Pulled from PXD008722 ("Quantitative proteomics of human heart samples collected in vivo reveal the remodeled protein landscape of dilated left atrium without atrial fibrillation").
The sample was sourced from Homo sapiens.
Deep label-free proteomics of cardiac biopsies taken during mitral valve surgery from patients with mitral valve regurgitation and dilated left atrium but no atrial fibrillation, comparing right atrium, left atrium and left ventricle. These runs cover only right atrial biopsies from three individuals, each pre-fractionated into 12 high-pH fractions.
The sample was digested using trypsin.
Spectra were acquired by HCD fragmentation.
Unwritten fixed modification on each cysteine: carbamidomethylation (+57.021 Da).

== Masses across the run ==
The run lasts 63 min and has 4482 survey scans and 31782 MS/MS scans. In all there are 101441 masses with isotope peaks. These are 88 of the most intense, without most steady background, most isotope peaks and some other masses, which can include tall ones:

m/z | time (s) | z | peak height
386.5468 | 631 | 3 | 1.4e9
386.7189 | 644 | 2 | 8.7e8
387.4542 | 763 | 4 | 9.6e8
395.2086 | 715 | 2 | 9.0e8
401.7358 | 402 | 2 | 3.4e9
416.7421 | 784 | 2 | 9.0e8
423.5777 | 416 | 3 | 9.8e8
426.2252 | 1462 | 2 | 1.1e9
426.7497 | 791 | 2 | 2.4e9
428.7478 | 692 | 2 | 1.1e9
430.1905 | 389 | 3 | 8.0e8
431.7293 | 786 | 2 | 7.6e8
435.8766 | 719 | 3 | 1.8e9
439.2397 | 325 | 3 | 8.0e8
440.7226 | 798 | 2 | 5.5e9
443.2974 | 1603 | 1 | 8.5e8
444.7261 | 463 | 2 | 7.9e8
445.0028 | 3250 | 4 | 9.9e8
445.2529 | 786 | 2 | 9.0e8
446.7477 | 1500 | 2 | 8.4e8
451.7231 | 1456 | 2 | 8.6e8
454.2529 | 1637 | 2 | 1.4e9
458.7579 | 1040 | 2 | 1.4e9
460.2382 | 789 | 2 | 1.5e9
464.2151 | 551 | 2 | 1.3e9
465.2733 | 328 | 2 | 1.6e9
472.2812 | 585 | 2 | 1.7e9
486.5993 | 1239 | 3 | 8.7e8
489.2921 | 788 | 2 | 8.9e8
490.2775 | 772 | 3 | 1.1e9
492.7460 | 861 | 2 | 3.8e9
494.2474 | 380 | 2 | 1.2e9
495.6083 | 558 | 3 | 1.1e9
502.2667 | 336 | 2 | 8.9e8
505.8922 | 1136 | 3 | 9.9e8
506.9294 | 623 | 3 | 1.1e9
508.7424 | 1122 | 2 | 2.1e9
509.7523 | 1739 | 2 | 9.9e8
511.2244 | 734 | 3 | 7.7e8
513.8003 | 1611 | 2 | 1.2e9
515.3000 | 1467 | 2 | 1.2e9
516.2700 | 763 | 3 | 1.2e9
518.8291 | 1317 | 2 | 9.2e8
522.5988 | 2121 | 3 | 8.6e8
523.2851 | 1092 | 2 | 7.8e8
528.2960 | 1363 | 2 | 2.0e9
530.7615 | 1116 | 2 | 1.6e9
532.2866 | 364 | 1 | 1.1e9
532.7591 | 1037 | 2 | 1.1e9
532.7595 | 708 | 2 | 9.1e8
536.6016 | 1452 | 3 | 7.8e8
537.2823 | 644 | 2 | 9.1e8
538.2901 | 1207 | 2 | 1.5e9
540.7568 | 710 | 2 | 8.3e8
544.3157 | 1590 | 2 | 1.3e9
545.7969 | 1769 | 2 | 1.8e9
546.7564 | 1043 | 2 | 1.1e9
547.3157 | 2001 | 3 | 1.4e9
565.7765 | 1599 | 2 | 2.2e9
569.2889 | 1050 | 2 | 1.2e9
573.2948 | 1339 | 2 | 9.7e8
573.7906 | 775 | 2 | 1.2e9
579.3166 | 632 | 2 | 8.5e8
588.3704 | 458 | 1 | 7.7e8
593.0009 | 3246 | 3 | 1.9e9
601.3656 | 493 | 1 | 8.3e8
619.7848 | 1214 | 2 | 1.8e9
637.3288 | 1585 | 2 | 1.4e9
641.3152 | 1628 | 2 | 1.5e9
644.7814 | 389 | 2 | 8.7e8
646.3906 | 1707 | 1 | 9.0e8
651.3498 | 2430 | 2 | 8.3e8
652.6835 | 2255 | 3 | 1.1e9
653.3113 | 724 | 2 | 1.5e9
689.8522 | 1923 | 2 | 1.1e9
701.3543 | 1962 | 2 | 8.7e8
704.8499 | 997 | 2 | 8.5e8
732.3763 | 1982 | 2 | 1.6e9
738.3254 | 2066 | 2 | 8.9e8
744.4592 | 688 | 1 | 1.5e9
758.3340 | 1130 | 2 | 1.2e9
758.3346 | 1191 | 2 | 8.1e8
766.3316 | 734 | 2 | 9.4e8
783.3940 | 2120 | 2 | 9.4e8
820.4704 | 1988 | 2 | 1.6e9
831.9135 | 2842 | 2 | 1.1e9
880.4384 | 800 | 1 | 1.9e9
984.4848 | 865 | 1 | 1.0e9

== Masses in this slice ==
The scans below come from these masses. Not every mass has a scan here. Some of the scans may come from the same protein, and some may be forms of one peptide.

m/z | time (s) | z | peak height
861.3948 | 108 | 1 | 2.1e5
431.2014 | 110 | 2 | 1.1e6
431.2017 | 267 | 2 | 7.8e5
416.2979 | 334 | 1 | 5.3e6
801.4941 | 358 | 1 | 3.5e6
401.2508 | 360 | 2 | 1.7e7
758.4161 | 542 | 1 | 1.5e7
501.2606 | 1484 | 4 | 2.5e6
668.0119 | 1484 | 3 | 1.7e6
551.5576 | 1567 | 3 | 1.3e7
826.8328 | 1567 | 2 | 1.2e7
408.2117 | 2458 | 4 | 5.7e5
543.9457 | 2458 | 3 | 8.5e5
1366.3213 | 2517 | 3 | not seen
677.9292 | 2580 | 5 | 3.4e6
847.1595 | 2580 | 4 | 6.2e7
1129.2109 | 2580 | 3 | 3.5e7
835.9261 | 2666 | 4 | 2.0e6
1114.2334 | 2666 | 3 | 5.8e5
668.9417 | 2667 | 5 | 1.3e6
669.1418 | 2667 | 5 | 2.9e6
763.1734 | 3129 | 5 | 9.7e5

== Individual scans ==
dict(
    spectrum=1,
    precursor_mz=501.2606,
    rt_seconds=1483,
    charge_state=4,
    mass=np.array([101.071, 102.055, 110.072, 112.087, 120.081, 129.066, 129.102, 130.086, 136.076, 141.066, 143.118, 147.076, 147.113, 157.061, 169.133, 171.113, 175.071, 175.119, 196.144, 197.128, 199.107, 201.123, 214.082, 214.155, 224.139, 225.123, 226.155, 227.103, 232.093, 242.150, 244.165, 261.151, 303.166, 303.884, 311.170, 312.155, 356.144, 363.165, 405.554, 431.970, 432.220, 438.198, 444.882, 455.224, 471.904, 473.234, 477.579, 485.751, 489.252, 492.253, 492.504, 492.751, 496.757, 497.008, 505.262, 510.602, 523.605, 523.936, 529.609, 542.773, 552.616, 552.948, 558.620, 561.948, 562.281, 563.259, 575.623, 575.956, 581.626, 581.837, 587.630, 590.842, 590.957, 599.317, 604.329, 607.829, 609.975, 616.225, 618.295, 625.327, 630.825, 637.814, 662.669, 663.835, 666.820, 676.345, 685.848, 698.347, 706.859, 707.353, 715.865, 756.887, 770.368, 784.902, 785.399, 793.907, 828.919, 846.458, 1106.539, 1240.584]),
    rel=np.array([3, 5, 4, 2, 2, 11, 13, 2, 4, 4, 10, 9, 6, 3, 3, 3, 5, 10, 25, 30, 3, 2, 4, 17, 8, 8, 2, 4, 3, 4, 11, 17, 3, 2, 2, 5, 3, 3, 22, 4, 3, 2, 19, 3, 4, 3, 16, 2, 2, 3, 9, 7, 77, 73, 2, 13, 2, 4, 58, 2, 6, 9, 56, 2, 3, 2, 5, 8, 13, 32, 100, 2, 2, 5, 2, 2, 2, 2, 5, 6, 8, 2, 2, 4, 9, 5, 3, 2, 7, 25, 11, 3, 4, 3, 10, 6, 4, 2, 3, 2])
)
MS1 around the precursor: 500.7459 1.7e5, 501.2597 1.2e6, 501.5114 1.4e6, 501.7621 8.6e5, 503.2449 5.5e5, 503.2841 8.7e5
Peak annotations: 175.119 = y(1), 261.151 = y(3)^2+, 707.353 = y(5), 607.829 = y(9)^2+, 405.554 = y(9)^3+, 715.865 = y(11)^2+, 477.579 = y(11)^3+, 510.602 = y(12)^3+, 793.907 = y(13)^2+, 529.609 = y(13)^3+, 558.620 = y(14)^3+, 587.630 = y(15)^3+, 625.327 = y(16)^3+, 242.150 = b(2), 473.234 = b(5), 609.975 = b(16)^3+, 542.773 = y(8)-NH3^2+, 599.317 = y(9)-NH3^2+, 663.835 = y(10)-NH3^2+, 706.859 = y(11)-H2O^2+, 756.887 = y(12)-NH3^2+, 784.902 = y(13)-H2O^2+, 785.399 = y(13)-NH3^2+, 828.919 = y(14)-NH3^2+, 224.139 = b(2)-H2O, 225.123 = b(2)-NH3, 311.170 = b(3)-H2O, 312.155 = b(3)-NH3, 455.224 = b(5)-H2O, 770.368 = b(8)-H2O, 101.071 = a(1), 214.155 = a(2), 496.757 = prec-H2O^4+, 497.008 = prec-NH3^4+, 147.076 = internal SS-CO, 157.061 = internal SS-H2O, 175.071 = internal SS, 201.123 = internal LS, 214.082 = internal SSG-H2O, 232.093 = internal SSG, 102.055 = E immonium, 110.072 = H immonium, 112.087 = R-NH3 immonium
Peptide call: QLSSGVSEIRHTADRW[Trp->Kynurenin]R, 0.85
Source protein: Heat shock protein beta-1 (HSPB1, P04792)

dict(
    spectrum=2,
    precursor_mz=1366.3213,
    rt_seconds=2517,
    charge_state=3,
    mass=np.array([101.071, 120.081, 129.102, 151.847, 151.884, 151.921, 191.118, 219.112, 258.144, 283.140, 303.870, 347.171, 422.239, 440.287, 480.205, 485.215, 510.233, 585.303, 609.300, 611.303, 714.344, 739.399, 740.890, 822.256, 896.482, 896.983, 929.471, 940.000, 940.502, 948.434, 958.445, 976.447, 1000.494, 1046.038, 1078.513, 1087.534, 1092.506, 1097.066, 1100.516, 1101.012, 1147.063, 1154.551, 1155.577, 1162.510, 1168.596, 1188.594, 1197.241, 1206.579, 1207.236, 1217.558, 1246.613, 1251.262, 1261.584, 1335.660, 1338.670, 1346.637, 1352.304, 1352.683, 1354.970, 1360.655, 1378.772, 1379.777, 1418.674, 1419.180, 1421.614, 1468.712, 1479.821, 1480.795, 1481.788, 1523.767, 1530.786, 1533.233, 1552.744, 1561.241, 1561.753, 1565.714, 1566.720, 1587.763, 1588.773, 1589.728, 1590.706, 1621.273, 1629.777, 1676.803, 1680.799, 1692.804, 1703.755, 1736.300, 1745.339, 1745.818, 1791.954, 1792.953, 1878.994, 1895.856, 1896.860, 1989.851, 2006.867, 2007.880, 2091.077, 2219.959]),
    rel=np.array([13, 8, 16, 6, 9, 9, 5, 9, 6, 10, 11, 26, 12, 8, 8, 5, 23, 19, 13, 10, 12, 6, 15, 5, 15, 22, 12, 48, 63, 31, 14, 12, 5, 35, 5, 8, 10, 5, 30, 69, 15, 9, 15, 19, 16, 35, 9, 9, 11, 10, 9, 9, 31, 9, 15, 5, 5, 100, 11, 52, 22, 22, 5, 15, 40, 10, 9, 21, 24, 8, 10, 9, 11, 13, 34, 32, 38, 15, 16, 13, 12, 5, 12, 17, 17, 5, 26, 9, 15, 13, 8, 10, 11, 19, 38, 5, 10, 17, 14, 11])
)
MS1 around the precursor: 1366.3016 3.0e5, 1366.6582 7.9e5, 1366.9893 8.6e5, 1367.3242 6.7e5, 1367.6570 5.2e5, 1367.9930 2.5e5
Peak annotations: 422.239 = y(3), 585.303 = y(4), 714.344 = y(5), 929.471 = y(7), 1168.596 = y(10), 1352.683 = y(12), 740.890 = y(13)^2+, 1791.954 = y(16), 896.482 = y(16)^2+, 1878.994 = y(17), 940.000 = y(17)^2+, 2091.077 = y(19), 1046.038 = y(19)^2+, 1338.670 = y(24)^2+, 1418.674 = y(25)^2+, 1561.241 = y(28)^2+, 1629.777 = y(29)^2+, 219.112 = b(2), 347.171 = b(3), 510.233 = b(4), 609.300 = b(5), 976.447 = b(8), 1162.510 = b(10), 1261.584 = b(11), 1421.614 = b(12), 1703.755 = b(15), 2006.867 = b(17), 129.102 = y(1)-H2O, 258.144 = y(2)-NH3, 1335.660 = y(12)-NH3, 1188.594 = y(21)-H2O^2+, 1552.744 = y(28)-NH3^2+, 1621.273 = y(29)-NH3^2+, 1736.300 = y(31)-NH3^2+, 958.445 = b(8)-H2O, 1989.851 = b(17)-NH3, 191.118 = a(2), 283.140 = internal PAN, 440.287 = internal PTIK, 485.215 = internal PANW[Oxidation], 611.303 = internal PDSPTI, 101.071 = Q immonium, 120.081 = F immonium, 896.983 = y(16)^2+ iso1, 940.502 = y(17)^2+ iso1, 1419.180 = y(25)^2+ iso1, 1561.753 = y(28)^2+ iso1, 1792.953 = y(16) iso1, 2007.880 = b(17) iso1
Peptide call: AFQYVETHGEVCPANW[Oxidation]TPDSPTIKPSPAASKEYFQK, 0.70
Source protein: Thioredoxin-dependent peroxide reductase, mitochondrial (PRDX3, P30048), if the peptide is right

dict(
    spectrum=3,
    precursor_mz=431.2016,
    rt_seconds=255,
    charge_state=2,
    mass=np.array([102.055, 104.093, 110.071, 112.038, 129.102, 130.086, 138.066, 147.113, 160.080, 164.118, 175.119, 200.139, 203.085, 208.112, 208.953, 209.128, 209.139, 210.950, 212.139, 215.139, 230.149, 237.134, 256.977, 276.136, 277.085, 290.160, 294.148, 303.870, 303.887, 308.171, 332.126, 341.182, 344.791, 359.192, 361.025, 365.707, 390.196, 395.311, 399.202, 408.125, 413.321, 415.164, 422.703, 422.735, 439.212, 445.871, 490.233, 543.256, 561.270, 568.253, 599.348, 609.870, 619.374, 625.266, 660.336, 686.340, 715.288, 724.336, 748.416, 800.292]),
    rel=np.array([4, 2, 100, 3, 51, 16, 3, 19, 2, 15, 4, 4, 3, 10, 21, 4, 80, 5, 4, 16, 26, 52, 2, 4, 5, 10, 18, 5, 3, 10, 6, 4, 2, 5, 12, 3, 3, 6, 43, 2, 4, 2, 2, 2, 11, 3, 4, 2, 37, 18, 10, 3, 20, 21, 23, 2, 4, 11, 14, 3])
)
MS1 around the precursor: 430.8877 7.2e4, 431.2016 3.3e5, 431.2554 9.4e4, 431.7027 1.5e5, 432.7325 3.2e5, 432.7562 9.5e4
Peak annotations: 147.113 = y(1), 294.148 = y(2), 625.266 = y(5), 724.336 = y(6), 237.134 = b(2), 308.171 = b(3), 439.212 = b(4), 568.253 = b(5), 715.288 = b(6), 129.102 = y(1)-H2O, 130.086 = y(1)-NH3, 230.149 = y(2)-CH4SO, 276.136 = y(2)-H2O, 359.192 = y(3)-CH4SO, 490.233 = y(4)-CH4SO, 561.270 = y(5)-CH4SO, 660.336 = y(6)-CH4SO, 290.160 = b(3)-H2O, 209.139 = a(2), 399.202 = prec-CH4SO^2+, 203.085 = internal AM, 277.085 = internal EM[Oxidation], 332.126 = internal AME, 408.125 = internal MEM[Oxidation], 102.055 = E immonium, 110.071 = H immonium
Peptide call: HVAMEM[Oxidation]K, 0.99
Source protein: Adenylate cyclase type 5 (ADCY5, O95622) (or a close relative)

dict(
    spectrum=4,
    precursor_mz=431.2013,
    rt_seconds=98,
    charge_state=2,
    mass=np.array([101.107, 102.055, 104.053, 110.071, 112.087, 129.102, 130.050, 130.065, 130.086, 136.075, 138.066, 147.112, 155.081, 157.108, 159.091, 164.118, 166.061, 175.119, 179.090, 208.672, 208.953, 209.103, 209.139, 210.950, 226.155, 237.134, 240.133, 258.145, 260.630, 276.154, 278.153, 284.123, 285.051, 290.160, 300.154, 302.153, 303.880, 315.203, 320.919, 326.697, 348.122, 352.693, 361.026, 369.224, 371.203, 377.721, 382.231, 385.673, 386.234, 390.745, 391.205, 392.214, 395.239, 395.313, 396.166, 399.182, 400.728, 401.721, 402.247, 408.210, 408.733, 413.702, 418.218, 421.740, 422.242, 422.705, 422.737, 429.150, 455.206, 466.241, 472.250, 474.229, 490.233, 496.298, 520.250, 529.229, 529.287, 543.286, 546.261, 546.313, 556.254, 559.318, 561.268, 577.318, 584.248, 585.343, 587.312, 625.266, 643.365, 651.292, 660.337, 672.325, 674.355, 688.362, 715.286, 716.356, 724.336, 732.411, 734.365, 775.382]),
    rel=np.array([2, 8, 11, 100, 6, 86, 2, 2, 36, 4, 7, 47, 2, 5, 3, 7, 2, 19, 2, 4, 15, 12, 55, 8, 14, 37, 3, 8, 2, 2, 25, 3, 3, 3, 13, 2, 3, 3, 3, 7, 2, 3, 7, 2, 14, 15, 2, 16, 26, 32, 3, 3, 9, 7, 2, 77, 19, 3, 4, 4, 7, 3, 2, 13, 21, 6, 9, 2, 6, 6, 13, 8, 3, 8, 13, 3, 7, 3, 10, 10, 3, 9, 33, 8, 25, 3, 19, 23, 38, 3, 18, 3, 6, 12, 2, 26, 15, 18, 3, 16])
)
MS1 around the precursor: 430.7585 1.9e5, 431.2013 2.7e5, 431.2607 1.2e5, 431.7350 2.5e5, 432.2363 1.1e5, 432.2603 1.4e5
Same precursor as scan 3, but 3 min earlier. A modification may sit on another residue here, which would move the fragments between the two sites. Recurring here: scan 3's b(2), b(6), y(1), y(5) and y(6).
Peak annotations: 147.112 = y(1), 278.153 = y(2), 625.266 = y(5), 724.336 = y(6), 237.134 = b(2), 455.206 = b(4), 584.248 = b(5), 715.286 = b(6), 129.102 = y(1)-H2O, 130.086 = y(1)-NH3, 490.233 = y(4)-CH4SO, 561.268 = y(5)-CH4SO, 660.337 = y(6)-CH4SO, 290.160 = b(3)-H2O, 391.205 = b(4)-CH4SO, 520.250 = b(5)-CH4SO, 651.292 = b(6)-CH4SO, 209.139 = a(2), 556.254 = a(5), 348.122 = internal AM[Oxidation]E, 101.107 = K immonium, 102.055 = E immonium, 104.053 = M immonium, 110.071 = H immonium
Peptide call: HVAM[Oxidation]EMK, 0.99
Source protein: Adenylate cyclase type 5 (ADCY5, O95622) (or a close relative)

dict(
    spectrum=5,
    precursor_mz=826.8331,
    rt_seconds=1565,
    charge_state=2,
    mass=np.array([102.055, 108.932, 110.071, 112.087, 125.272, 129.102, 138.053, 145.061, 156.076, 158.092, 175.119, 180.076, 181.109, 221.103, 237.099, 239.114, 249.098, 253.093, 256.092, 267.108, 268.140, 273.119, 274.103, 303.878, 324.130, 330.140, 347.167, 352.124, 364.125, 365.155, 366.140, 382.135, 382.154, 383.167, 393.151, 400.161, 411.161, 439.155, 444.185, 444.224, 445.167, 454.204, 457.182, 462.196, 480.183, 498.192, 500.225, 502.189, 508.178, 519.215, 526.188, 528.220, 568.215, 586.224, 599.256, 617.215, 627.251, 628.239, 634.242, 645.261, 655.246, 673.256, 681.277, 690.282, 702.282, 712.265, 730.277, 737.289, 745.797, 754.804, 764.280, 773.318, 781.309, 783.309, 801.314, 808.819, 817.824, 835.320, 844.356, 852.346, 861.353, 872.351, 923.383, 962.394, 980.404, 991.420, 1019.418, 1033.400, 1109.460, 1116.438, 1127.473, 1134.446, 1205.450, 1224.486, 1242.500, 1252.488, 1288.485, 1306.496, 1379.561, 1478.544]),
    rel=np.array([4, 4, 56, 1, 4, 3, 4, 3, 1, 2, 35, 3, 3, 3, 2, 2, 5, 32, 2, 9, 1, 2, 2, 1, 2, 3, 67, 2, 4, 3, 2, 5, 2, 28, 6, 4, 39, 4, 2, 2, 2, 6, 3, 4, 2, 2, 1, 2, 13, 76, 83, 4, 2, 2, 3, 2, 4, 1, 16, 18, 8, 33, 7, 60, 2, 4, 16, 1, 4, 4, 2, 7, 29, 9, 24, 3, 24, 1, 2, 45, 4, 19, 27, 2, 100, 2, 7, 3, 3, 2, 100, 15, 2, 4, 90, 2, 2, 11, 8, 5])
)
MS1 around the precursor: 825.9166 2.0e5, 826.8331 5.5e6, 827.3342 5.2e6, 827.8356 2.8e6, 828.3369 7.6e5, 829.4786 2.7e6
Peak annotations: 175.119 = y(1), 347.167 = y(3), 462.196 = y(4), 519.215 = y(5), 634.242 = y(6), 781.309 = y(7), 852.346 = y(8), 923.383 = y(9), 980.404 = y(10), 1127.473 = y(11), 1242.500 = y(12), 1379.561 = y(13), 690.282 = y(13)^2+, 754.804 = y(14)^2+, 783.309 = y(15)^2+, 145.061 = b(2), 274.103 = b(3), 411.161 = b(4), 526.188 = b(5), 673.256 = b(6), 730.277 = b(7), 801.314 = b(8), 872.351 = b(9), 1019.418 = b(10), 1134.446 = b(11), 1306.496 = b(13), 1478.544 = b(15), 158.092 = y(1)-NH3, 273.119 = y(2)-NH3, 330.140 = y(3)-NH3, 444.185 = y(4)-H2O, 445.167 = y(4)-NH3, 502.189 = y(5)-NH3, 617.215 = y(6)-NH3, 764.280 = y(7)-NH3, 835.320 = y(8)-NH3, 962.394 = y(10)-H2O, 1109.460 = y(11)-H2O, 1224.486 = y(12)-H2O, 681.277 = y(13)-H2O^2+, 745.797 = y(14)-H2O^2+, 256.092 = b(3)-H2O, 393.151 = b(4)-H2O, 508.178 = b(5)-H2O, 655.246 = b(6)-H2O, 712.265 = b(7)-H2O, 1116.438 = b(11)-H2O, 1288.485 = b(13)-H2O, 383.167 = a(4), 498.192 = a(5), 645.261 = a(6), 702.282 = a(7), 773.318 = a(8), 844.356 = a(9), 991.420 = a(10), 817.824 = prec-H2O^2+, 239.114 = internal EH-CO, 249.098 = internal EH-H2O, 253.093 = internal HD, 267.108 = internal EH, 324.130 = internal GEH, 364.125 = internal EHD-H2O, 382.135 = internal EHD, 400.161 = internal HDF, 439.155 = internal GEHD, 457.182 = internal HDFG, 102.055 = E immonium, 110.071 = H immonium, 112.087 = R-NH3 immonium
Peptide call: SGEHDFGAAFDGDGDR, 0.99
Source protein: Phosphoglucomutase-1 (PGM1, P36871)

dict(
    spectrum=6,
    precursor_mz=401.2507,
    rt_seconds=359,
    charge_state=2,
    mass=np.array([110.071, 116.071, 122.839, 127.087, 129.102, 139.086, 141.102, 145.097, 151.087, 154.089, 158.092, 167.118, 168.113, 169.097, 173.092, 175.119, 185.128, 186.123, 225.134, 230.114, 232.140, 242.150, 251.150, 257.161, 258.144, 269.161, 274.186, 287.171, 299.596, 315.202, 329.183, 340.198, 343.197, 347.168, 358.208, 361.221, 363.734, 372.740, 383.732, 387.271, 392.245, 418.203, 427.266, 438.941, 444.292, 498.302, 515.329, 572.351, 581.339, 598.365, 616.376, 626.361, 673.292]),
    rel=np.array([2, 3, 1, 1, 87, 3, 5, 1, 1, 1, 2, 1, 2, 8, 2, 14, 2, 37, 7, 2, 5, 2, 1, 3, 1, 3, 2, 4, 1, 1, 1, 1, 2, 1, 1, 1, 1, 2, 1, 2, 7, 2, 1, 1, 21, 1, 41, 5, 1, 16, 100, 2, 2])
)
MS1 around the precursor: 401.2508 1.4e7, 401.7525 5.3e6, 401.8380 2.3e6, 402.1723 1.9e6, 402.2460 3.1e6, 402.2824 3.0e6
Peak annotations: 175.119 = y(1), 274.186 = y(2), 387.271 = y(3), 444.292 = y(4), 515.329 = y(5), 616.376 = y(6), 372.740 = y(7)^2+, 186.123 = b(2), 287.171 = b(3), 358.208 = b(4), 158.092 = y(1)-NH3, 257.161 = y(2)-NH3, 427.266 = y(4)-NH3, 498.302 = y(5)-NH3, 598.365 = y(6)-H2O, 363.734 = y(7)-H2O^2+, 168.113 = b(2)-H2O, 169.097 = b(2)-NH3, 269.161 = b(3)-H2O, 340.198 = b(4)-H2O, 392.245 = prec-H2O^2+, 145.097 = internal TA-CO, 173.092 = internal TA, 230.114 = internal TAG, 242.150 = internal AGL, 343.197 = internal TAGL
Peptide call: GKTAGLVR, 0.99
Source protein: Inter-alpha-trypsin inhibitor heavy chain H2 (ITIH2, P19823)

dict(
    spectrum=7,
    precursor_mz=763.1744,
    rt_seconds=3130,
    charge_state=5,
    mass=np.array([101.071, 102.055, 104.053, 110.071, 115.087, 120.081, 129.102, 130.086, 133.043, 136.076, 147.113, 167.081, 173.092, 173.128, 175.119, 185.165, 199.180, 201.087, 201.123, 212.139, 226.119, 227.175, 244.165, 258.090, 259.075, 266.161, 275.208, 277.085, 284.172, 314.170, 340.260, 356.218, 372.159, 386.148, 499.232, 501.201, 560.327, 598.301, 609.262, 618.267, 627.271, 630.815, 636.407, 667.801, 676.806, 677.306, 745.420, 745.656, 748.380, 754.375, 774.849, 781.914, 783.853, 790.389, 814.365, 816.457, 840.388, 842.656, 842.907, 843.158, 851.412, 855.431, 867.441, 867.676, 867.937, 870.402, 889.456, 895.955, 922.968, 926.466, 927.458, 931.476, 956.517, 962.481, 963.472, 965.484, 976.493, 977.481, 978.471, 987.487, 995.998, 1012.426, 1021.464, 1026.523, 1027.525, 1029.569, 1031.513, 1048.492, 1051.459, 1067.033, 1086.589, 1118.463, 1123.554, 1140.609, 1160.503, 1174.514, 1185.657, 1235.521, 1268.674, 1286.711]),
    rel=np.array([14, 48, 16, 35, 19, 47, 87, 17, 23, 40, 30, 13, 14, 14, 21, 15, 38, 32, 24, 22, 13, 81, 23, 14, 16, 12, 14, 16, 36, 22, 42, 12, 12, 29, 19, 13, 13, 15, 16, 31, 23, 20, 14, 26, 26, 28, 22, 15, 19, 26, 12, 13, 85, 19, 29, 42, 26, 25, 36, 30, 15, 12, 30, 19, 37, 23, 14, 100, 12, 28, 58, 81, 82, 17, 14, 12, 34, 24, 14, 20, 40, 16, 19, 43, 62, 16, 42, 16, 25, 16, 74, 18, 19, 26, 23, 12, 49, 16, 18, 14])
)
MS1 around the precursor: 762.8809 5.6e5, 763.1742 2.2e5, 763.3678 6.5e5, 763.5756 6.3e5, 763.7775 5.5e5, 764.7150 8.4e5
Peak annotations: 147.113 = y(1), 284.172 = y(2), 956.517 = y(8), 1185.657 = y(10), 1286.711 = y(11), 781.914 = y(13)^2+, 867.441 = y(15)^2+, 895.955 = y(16)^2+, 931.476 = y(17)^2+, 995.998 = y(18)^2+, 1031.513 = y(19)^2+, 1067.033 = y(20)^2+, 277.085 = b(2), 627.271 = b(11)^2+, 676.806 = b(12)^2+, 783.853 = b(14)^2+, 840.388 = b(15)^2+, 129.102 = y(1)-H2O, 130.086 = y(1)-NH3, 266.161 = y(2)-H2O, 922.968 = y(17)-NH3^2+, 987.487 = y(18)-NH3^2+, 259.075 = b(2)-H2O, 372.159 = b(3)-H2O, 501.201 = b(4)-H2O, 1235.521 = b(11)-H2O, 618.267 = b(11)-H2O^2+, 667.801 = b(12)-H2O^2+, 774.849 = b(14)-H2O^2+, 102.055 = a(1), 314.170 = internal VVD, 104.053 = M immonium, 110.071 = H immonium, 120.081 = F immonium, 136.076 = Y immonium, 677.306 = b(12)^2+ iso1, 867.937 = y(15)^2+ iso1
Peptide call: EM[Oxidation]IESM[Oxidation]KEGSVVVDLAAEAGGNFETTKPGELYIHK, 0.99
Source protein: NAD(P) transhydrogenase, mitochondrial (NNT, Q13423)

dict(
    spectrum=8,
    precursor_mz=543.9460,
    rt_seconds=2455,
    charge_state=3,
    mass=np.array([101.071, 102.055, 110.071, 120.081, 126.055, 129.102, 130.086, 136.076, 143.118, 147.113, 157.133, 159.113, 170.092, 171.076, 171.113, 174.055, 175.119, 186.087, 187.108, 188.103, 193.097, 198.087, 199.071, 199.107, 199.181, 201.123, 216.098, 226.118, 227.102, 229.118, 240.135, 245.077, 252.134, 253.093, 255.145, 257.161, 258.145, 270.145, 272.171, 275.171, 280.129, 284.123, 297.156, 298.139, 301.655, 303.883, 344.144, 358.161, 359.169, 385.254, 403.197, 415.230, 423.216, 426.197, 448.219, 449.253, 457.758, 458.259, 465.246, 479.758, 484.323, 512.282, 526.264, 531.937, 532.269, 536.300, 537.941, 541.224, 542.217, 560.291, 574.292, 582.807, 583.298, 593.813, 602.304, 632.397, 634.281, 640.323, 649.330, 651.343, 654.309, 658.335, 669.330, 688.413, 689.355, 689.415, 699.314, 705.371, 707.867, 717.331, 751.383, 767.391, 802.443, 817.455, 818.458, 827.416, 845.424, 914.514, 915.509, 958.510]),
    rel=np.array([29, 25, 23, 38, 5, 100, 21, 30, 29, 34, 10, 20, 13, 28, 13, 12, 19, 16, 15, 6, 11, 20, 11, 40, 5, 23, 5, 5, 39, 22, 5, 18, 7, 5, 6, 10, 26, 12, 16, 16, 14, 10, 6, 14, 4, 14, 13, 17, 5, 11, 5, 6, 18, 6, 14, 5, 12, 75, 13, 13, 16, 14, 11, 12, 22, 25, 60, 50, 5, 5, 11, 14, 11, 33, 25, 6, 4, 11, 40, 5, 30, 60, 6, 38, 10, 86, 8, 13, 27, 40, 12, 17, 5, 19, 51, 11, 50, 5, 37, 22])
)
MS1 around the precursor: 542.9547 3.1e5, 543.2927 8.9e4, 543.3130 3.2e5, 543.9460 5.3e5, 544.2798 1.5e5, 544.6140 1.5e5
Peak annotations: 147.113 = y(1), 275.171 = y(2), 465.246 = y(3), 602.304 = y(4), 301.655 = y(4)^2+, 717.331 = y(5), 359.169 = y(5)^2+, 845.424 = y(6), 423.216 = y(6)^2+, 958.510 = y(7), 479.758 = y(7)^2+, 536.300 = y(8)^2+, 593.813 = y(9)^2+, 658.335 = y(10)^2+, 707.867 = y(11)^2+, 751.383 = y(12)^2+, 216.098 = b(2), 583.298 = b(10)^2+, 129.102 = y(1)-H2O, 130.086 = y(1)-NH3, 257.161 = y(2)-H2O, 258.145 = y(2)-NH3, 448.219 = y(3)-NH3, 699.314 = y(5)-H2O, 827.416 = y(6)-H2O, 649.330 = y(10)-H2O^2+, 198.087 = b(2)-H2O, 199.071 = b(2)-NH3, 297.156 = b(3)-H2O, 298.139 = b(3)-NH3, 426.197 = b(4)-H2O, 541.224 = b(5)-H2O, 654.309 = b(6)-H2O, 767.391 = b(7)-H2O, 574.292 = b(10)-H2O^2+, 669.330 = b(11)-H2O^2+, 101.071 = a(1), 188.103 = a(2), 537.941 = prec-H2O^3+, 159.113 = internal SV-CO, 187.108 = internal SV, 201.123 = internal VE-CO, 229.118 = internal VE, 245.077 = internal ED, 253.093 = internal DH, 344.144 = internal VED, 358.161 = internal EDI, 102.055 = E immonium, 110.071 = H immonium
Peptide call: QSVEDILKDHW[Trp->Kynurenin]QK, 0.90
Source protein: Phosphoglucomutase-1 (PGM1, P36871)

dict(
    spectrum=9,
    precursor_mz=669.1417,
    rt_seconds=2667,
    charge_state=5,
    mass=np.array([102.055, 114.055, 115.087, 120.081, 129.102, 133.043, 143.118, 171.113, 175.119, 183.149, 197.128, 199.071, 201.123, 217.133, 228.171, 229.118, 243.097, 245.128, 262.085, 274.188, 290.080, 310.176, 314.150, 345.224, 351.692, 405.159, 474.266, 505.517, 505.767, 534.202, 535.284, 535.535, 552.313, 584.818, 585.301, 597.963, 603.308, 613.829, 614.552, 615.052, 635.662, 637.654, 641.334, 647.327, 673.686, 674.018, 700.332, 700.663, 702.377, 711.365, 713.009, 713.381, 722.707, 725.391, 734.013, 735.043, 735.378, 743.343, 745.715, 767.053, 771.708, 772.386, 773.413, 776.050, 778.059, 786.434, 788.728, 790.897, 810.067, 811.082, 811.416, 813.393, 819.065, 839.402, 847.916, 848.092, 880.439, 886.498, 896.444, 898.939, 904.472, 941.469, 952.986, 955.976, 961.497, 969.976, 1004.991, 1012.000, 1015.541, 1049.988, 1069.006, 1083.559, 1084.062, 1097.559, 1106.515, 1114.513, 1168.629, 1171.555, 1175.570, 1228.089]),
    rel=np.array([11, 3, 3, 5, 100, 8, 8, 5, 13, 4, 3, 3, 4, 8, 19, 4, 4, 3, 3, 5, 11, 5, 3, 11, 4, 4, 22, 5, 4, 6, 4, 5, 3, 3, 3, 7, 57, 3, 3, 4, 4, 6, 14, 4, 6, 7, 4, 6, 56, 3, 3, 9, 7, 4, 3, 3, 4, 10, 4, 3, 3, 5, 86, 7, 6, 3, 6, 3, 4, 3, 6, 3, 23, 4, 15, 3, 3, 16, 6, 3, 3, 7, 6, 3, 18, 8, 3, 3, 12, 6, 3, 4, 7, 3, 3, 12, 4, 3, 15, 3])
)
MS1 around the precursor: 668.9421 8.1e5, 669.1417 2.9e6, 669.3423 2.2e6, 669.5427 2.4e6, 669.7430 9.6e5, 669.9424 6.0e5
Peak annotations: 175.119 = y(1), 274.188 = y(2), 345.224 = y(3), 474.266 = y(4), 603.308 = y(5), 702.377 = y(6), 351.692 = y(6)^2+, 773.413 = y(7), 886.498 = y(8), 1015.541 = y(9), 1175.570 = y(10), 228.171 = b(2), 1168.629 = b(11), 584.818 = b(11)^2+, 904.472 = b(17)^2+, 961.497 = b(18)^2+, 641.334 = b(18)^3+, 673.686 = b(19)^3+, 1083.559 = b(20)^2+, 722.707 = b(20)^3+, 776.050 = b(21)^3+, 1228.089 = b(22)^2+, 819.065 = b(22)^3+, 880.439 = b(24)^3+, 585.301 = y(5)-H2O, 786.434 = b(15)-H2O^2+, 952.986 = b(18)-NH3^2+, 143.118 = internal AV-CO, 171.113 = internal AV, 201.123 = internal VT, 217.133 = internal PF-CO, 229.118 = internal VE, 245.128 = internal PF, 262.085 = internal CE-CO, 290.080 = internal CE, 405.159 = internal PFC, 534.202 = internal PFCE, 102.055 = E immonium, 120.081 = F immonium, 133.043 = C(cam) immonium, 674.018 = b(19)^3+ iso1, 1084.062 = b(20)^2+ iso1
Peptide call: VKPDRTGVVTDGVKHSMNPFCEIAVEEAVR with an M+1 precursor, 0.99
Source protein: Electron transfer flavoprotein subunit beta (ETFB, P38117)

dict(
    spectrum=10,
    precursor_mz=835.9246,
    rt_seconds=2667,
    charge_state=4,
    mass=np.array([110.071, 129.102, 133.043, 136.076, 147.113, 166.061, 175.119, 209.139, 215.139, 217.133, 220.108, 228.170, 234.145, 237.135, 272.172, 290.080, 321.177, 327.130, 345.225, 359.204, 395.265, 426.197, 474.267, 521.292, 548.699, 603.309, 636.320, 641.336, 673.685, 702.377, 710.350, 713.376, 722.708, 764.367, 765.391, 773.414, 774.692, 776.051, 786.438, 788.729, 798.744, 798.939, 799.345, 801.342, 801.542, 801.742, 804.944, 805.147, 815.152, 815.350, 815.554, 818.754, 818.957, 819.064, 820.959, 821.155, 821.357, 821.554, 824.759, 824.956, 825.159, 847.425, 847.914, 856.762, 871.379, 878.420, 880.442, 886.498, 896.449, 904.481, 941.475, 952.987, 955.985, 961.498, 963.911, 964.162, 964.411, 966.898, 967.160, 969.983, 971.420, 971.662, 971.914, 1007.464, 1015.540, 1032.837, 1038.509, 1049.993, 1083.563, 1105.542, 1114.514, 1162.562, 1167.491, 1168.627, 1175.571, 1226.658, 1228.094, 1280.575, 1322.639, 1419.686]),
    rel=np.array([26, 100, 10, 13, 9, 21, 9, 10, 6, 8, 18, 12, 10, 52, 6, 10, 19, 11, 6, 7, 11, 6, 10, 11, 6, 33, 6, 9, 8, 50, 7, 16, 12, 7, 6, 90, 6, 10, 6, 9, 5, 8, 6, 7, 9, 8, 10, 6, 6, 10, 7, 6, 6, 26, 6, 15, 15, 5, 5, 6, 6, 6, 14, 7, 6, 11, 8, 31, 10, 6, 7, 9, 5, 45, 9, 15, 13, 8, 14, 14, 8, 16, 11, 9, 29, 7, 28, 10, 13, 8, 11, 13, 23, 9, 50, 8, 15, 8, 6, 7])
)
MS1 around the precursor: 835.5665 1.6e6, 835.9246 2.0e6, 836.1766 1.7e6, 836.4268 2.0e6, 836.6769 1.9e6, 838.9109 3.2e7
Peak annotations: 175.119 = y(1), 345.225 = y(3), 474.267 = y(4), 603.309 = y(5), 702.377 = y(6), 773.414 = y(7), 886.498 = y(8), 1015.540 = y(9), 1175.571 = y(10), 1322.639 = y(11), 1419.686 = y(12), 710.350 = y(12)^2+, 1038.509 = y(28)^3+, 228.170 = b(2), 1168.627 = b(11), 904.481 = b(17)^2+, 961.498 = b(18)^2+, 641.336 = b(18)^3+, 673.685 = b(19)^3+, 1083.563 = b(20)^2+, 722.708 = b(20)^3+, 776.051 = b(21)^3+, 1228.094 = b(22)^2+, 819.064 = b(22)^3+, 856.762 = b(23)^3+, 880.442 = b(24)^3+, 786.438 = b(15)-H2O^2+, 952.987 = b(18)-NH3^2+, 290.080 = internal CE, 110.071 = H immonium, 133.043 = C(cam) immonium
Peptide call: VKPDRTGVVTDGVKHSMNPFCEIAVEEAVR, 0.90
Source protein: Electron transfer flavoprotein subunit beta (ETFB, P38117)

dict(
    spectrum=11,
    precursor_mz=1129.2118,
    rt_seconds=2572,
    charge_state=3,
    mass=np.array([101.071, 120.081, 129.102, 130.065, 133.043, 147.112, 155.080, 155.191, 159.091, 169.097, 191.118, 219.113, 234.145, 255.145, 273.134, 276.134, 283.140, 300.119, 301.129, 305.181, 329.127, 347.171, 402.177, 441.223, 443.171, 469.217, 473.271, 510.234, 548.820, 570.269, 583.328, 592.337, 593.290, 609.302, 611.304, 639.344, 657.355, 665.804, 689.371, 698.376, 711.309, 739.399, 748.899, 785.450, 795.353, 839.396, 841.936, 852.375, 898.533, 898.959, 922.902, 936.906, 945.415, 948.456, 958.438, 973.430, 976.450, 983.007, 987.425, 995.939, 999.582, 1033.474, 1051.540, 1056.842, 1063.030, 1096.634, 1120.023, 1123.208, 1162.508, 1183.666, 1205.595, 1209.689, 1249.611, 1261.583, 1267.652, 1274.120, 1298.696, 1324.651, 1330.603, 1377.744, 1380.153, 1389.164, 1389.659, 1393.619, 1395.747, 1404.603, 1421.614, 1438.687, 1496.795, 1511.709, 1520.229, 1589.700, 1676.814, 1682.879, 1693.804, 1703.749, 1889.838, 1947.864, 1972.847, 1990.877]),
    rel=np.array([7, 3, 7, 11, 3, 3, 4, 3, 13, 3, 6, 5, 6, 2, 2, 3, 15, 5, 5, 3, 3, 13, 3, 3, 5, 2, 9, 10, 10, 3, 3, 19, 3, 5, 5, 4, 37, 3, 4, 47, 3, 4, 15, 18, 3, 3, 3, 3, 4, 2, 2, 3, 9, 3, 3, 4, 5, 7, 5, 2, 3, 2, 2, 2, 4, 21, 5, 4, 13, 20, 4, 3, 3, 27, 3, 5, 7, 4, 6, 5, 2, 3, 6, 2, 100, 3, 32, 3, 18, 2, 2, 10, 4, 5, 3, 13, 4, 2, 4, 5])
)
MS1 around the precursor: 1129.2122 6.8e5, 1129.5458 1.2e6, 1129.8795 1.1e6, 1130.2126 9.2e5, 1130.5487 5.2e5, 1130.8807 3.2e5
Peak annotations: 147.112 = y(1), 234.145 = y(2), 305.181 = y(3), 473.271 = y(5), 657.355 = y(7), 785.450 = y(8), 898.533 = y(9), 999.582 = y(10), 1096.634 = y(11), 548.820 = y(11)^2+, 1183.666 = y(12), 592.337 = y(12)^2+, 1298.696 = y(13), 1395.747 = y(14), 698.376 = y(14)^2+, 1496.795 = y(15), 748.899 = y(15)^2+, 1682.879 = y(16), 841.936 = y(16)^2+, 898.959 = y(17)^2+, 983.007 = y(19)^2+, 1063.030 = y(20)^2+, 1205.595 = y(23)^2+, 1274.120 = y(24)^2+, 1324.651 = y(25)^2+, 1389.164 = y(26)^2+, 1438.687 = y(27)^2+, 1520.229 = y(28)^2+, 219.113 = b(2), 347.171 = b(3), 510.234 = b(4), 609.302 = b(5), 839.396 = b(7), 976.450 = b(8), 1033.474 = b(9), 1162.508 = b(10), 1261.583 = b(11), 1421.614 = b(12), 711.309 = b(12)^2+, 1589.700 = b(14), 795.353 = b(14)^2+, 1703.749 = b(15), 852.375 = b(15)^2+, 1889.838 = b(16), 945.415 = b(16)^2+, 1990.877 = b(17), 995.939 = b(17)^2+, 129.102 = y(1)-H2O, 639.344 = y(7)-H2O, 583.328 = y(12)-H2O^2+, 1377.744 = y(14)-H2O, 689.371 = y(14)-H2O^2+, 1380.153 = y(26)-H2O^2+, 1511.709 = y(28)-NH3^2+, 958.438 = b(8)-H2O, 936.906 = b(16)-NH3^2+, 1972.847 = b(17)-H2O, 987.425 = b(17)-NH3^2+, 191.118 = a(2), 948.456 = a(8), 1393.619 = a(12), 1123.208 = prec-H2O^3+, 169.097 = internal PA, 273.134 = internal NW-CO, 276.134 = internal FQ, 283.140 = internal PAN, 300.119 = internal PDS, 301.129 = internal NW, 329.127 = internal CPA, 402.177 = internal NWT, 443.171 = internal CPAN, 469.217 = internal PANW, 570.269 = internal PANWT, 611.304 = internal PDSPTI, 101.071 = Q immonium, 120.081 = F immonium, 133.043 = C(cam) immonium, 159.091 = W immonium, 1389.659 = y(26)^2+ iso1
Peptide call: AFQYVETHGEVCPANWTPDSPTIKPSPAASK, 0.99
Source protein: Thioredoxin-dependent peroxide reductase, mitochondrial (PRDX3, P30048)

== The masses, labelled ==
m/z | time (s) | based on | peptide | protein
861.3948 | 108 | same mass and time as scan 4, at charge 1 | HVAM[Oxidation]EMK | ADCY5 (or a close relative)
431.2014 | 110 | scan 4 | HVAM[Oxidation]EMK | ADCY5 (or a close relative)
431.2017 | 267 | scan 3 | HVAMEM[Oxidation]K | ADCY5 (or a close relative)
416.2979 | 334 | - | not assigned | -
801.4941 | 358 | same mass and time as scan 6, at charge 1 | GKTAGLVR | ITIH2
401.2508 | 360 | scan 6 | GKTAGLVR | ITIH2
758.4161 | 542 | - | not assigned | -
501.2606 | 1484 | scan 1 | QLSSGVSEIRHTADRW[Trp->Kynurenin]R | HSPB1
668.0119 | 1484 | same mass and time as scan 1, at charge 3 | QLSSGVSEIRHTADRW[Trp->Kynurenin]R | HSPB1
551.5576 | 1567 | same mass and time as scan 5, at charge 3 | SGEHDFGAAFDGDGDR | PGM1
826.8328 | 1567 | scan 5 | SGEHDFGAAFDGDGDR | PGM1
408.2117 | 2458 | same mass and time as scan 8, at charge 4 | QSVEDILKDHW[Trp->Kynurenin]QK | PGM1
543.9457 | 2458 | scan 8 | QSVEDILKDHW[Trp->Kynurenin]QK | PGM1
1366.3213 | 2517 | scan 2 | AFQYVETHGEVCPANW[Oxidation]TPDSPTIKPSPAASKEYFQK (uncertain) | PRDX3, if the peptide is right
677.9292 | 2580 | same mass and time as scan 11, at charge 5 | AFQYVETHGEVCPANWTPDSPTIKPSPAASK | PRDX3
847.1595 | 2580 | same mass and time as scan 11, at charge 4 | AFQYVETHGEVCPANWTPDSPTIKPSPAASK | PRDX3
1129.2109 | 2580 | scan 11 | AFQYVETHGEVCPANWTPDSPTIKPSPAASK | PRDX3
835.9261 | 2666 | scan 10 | VKPDRTGVVTDGVKHSMNPFCEIAVEEAVR | ETFB
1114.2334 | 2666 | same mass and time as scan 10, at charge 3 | VKPDRTGVVTDGVKHSMNPFCEIAVEEAVR | ETFB
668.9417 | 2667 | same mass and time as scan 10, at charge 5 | VKPDRTGVVTDGVKHSMNPFCEIAVEEAVR | ETFB
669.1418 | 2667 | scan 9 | VKPDRTGVVTDGVKHSMNPFCEIAVEEAVR with an M+1 precursor | ETFB
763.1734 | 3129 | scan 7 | EM[Oxidation]IESM[Oxidation]KEGSVVVDLAAEAGGNFETTKPGELYIHK | NNT

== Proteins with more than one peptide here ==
- Scans 5 and 8: 2 peptides of Phosphoglucomutase-1 (PGM1, P36871). These scans cover residues 278-293 and 407-419 of its 562 residues.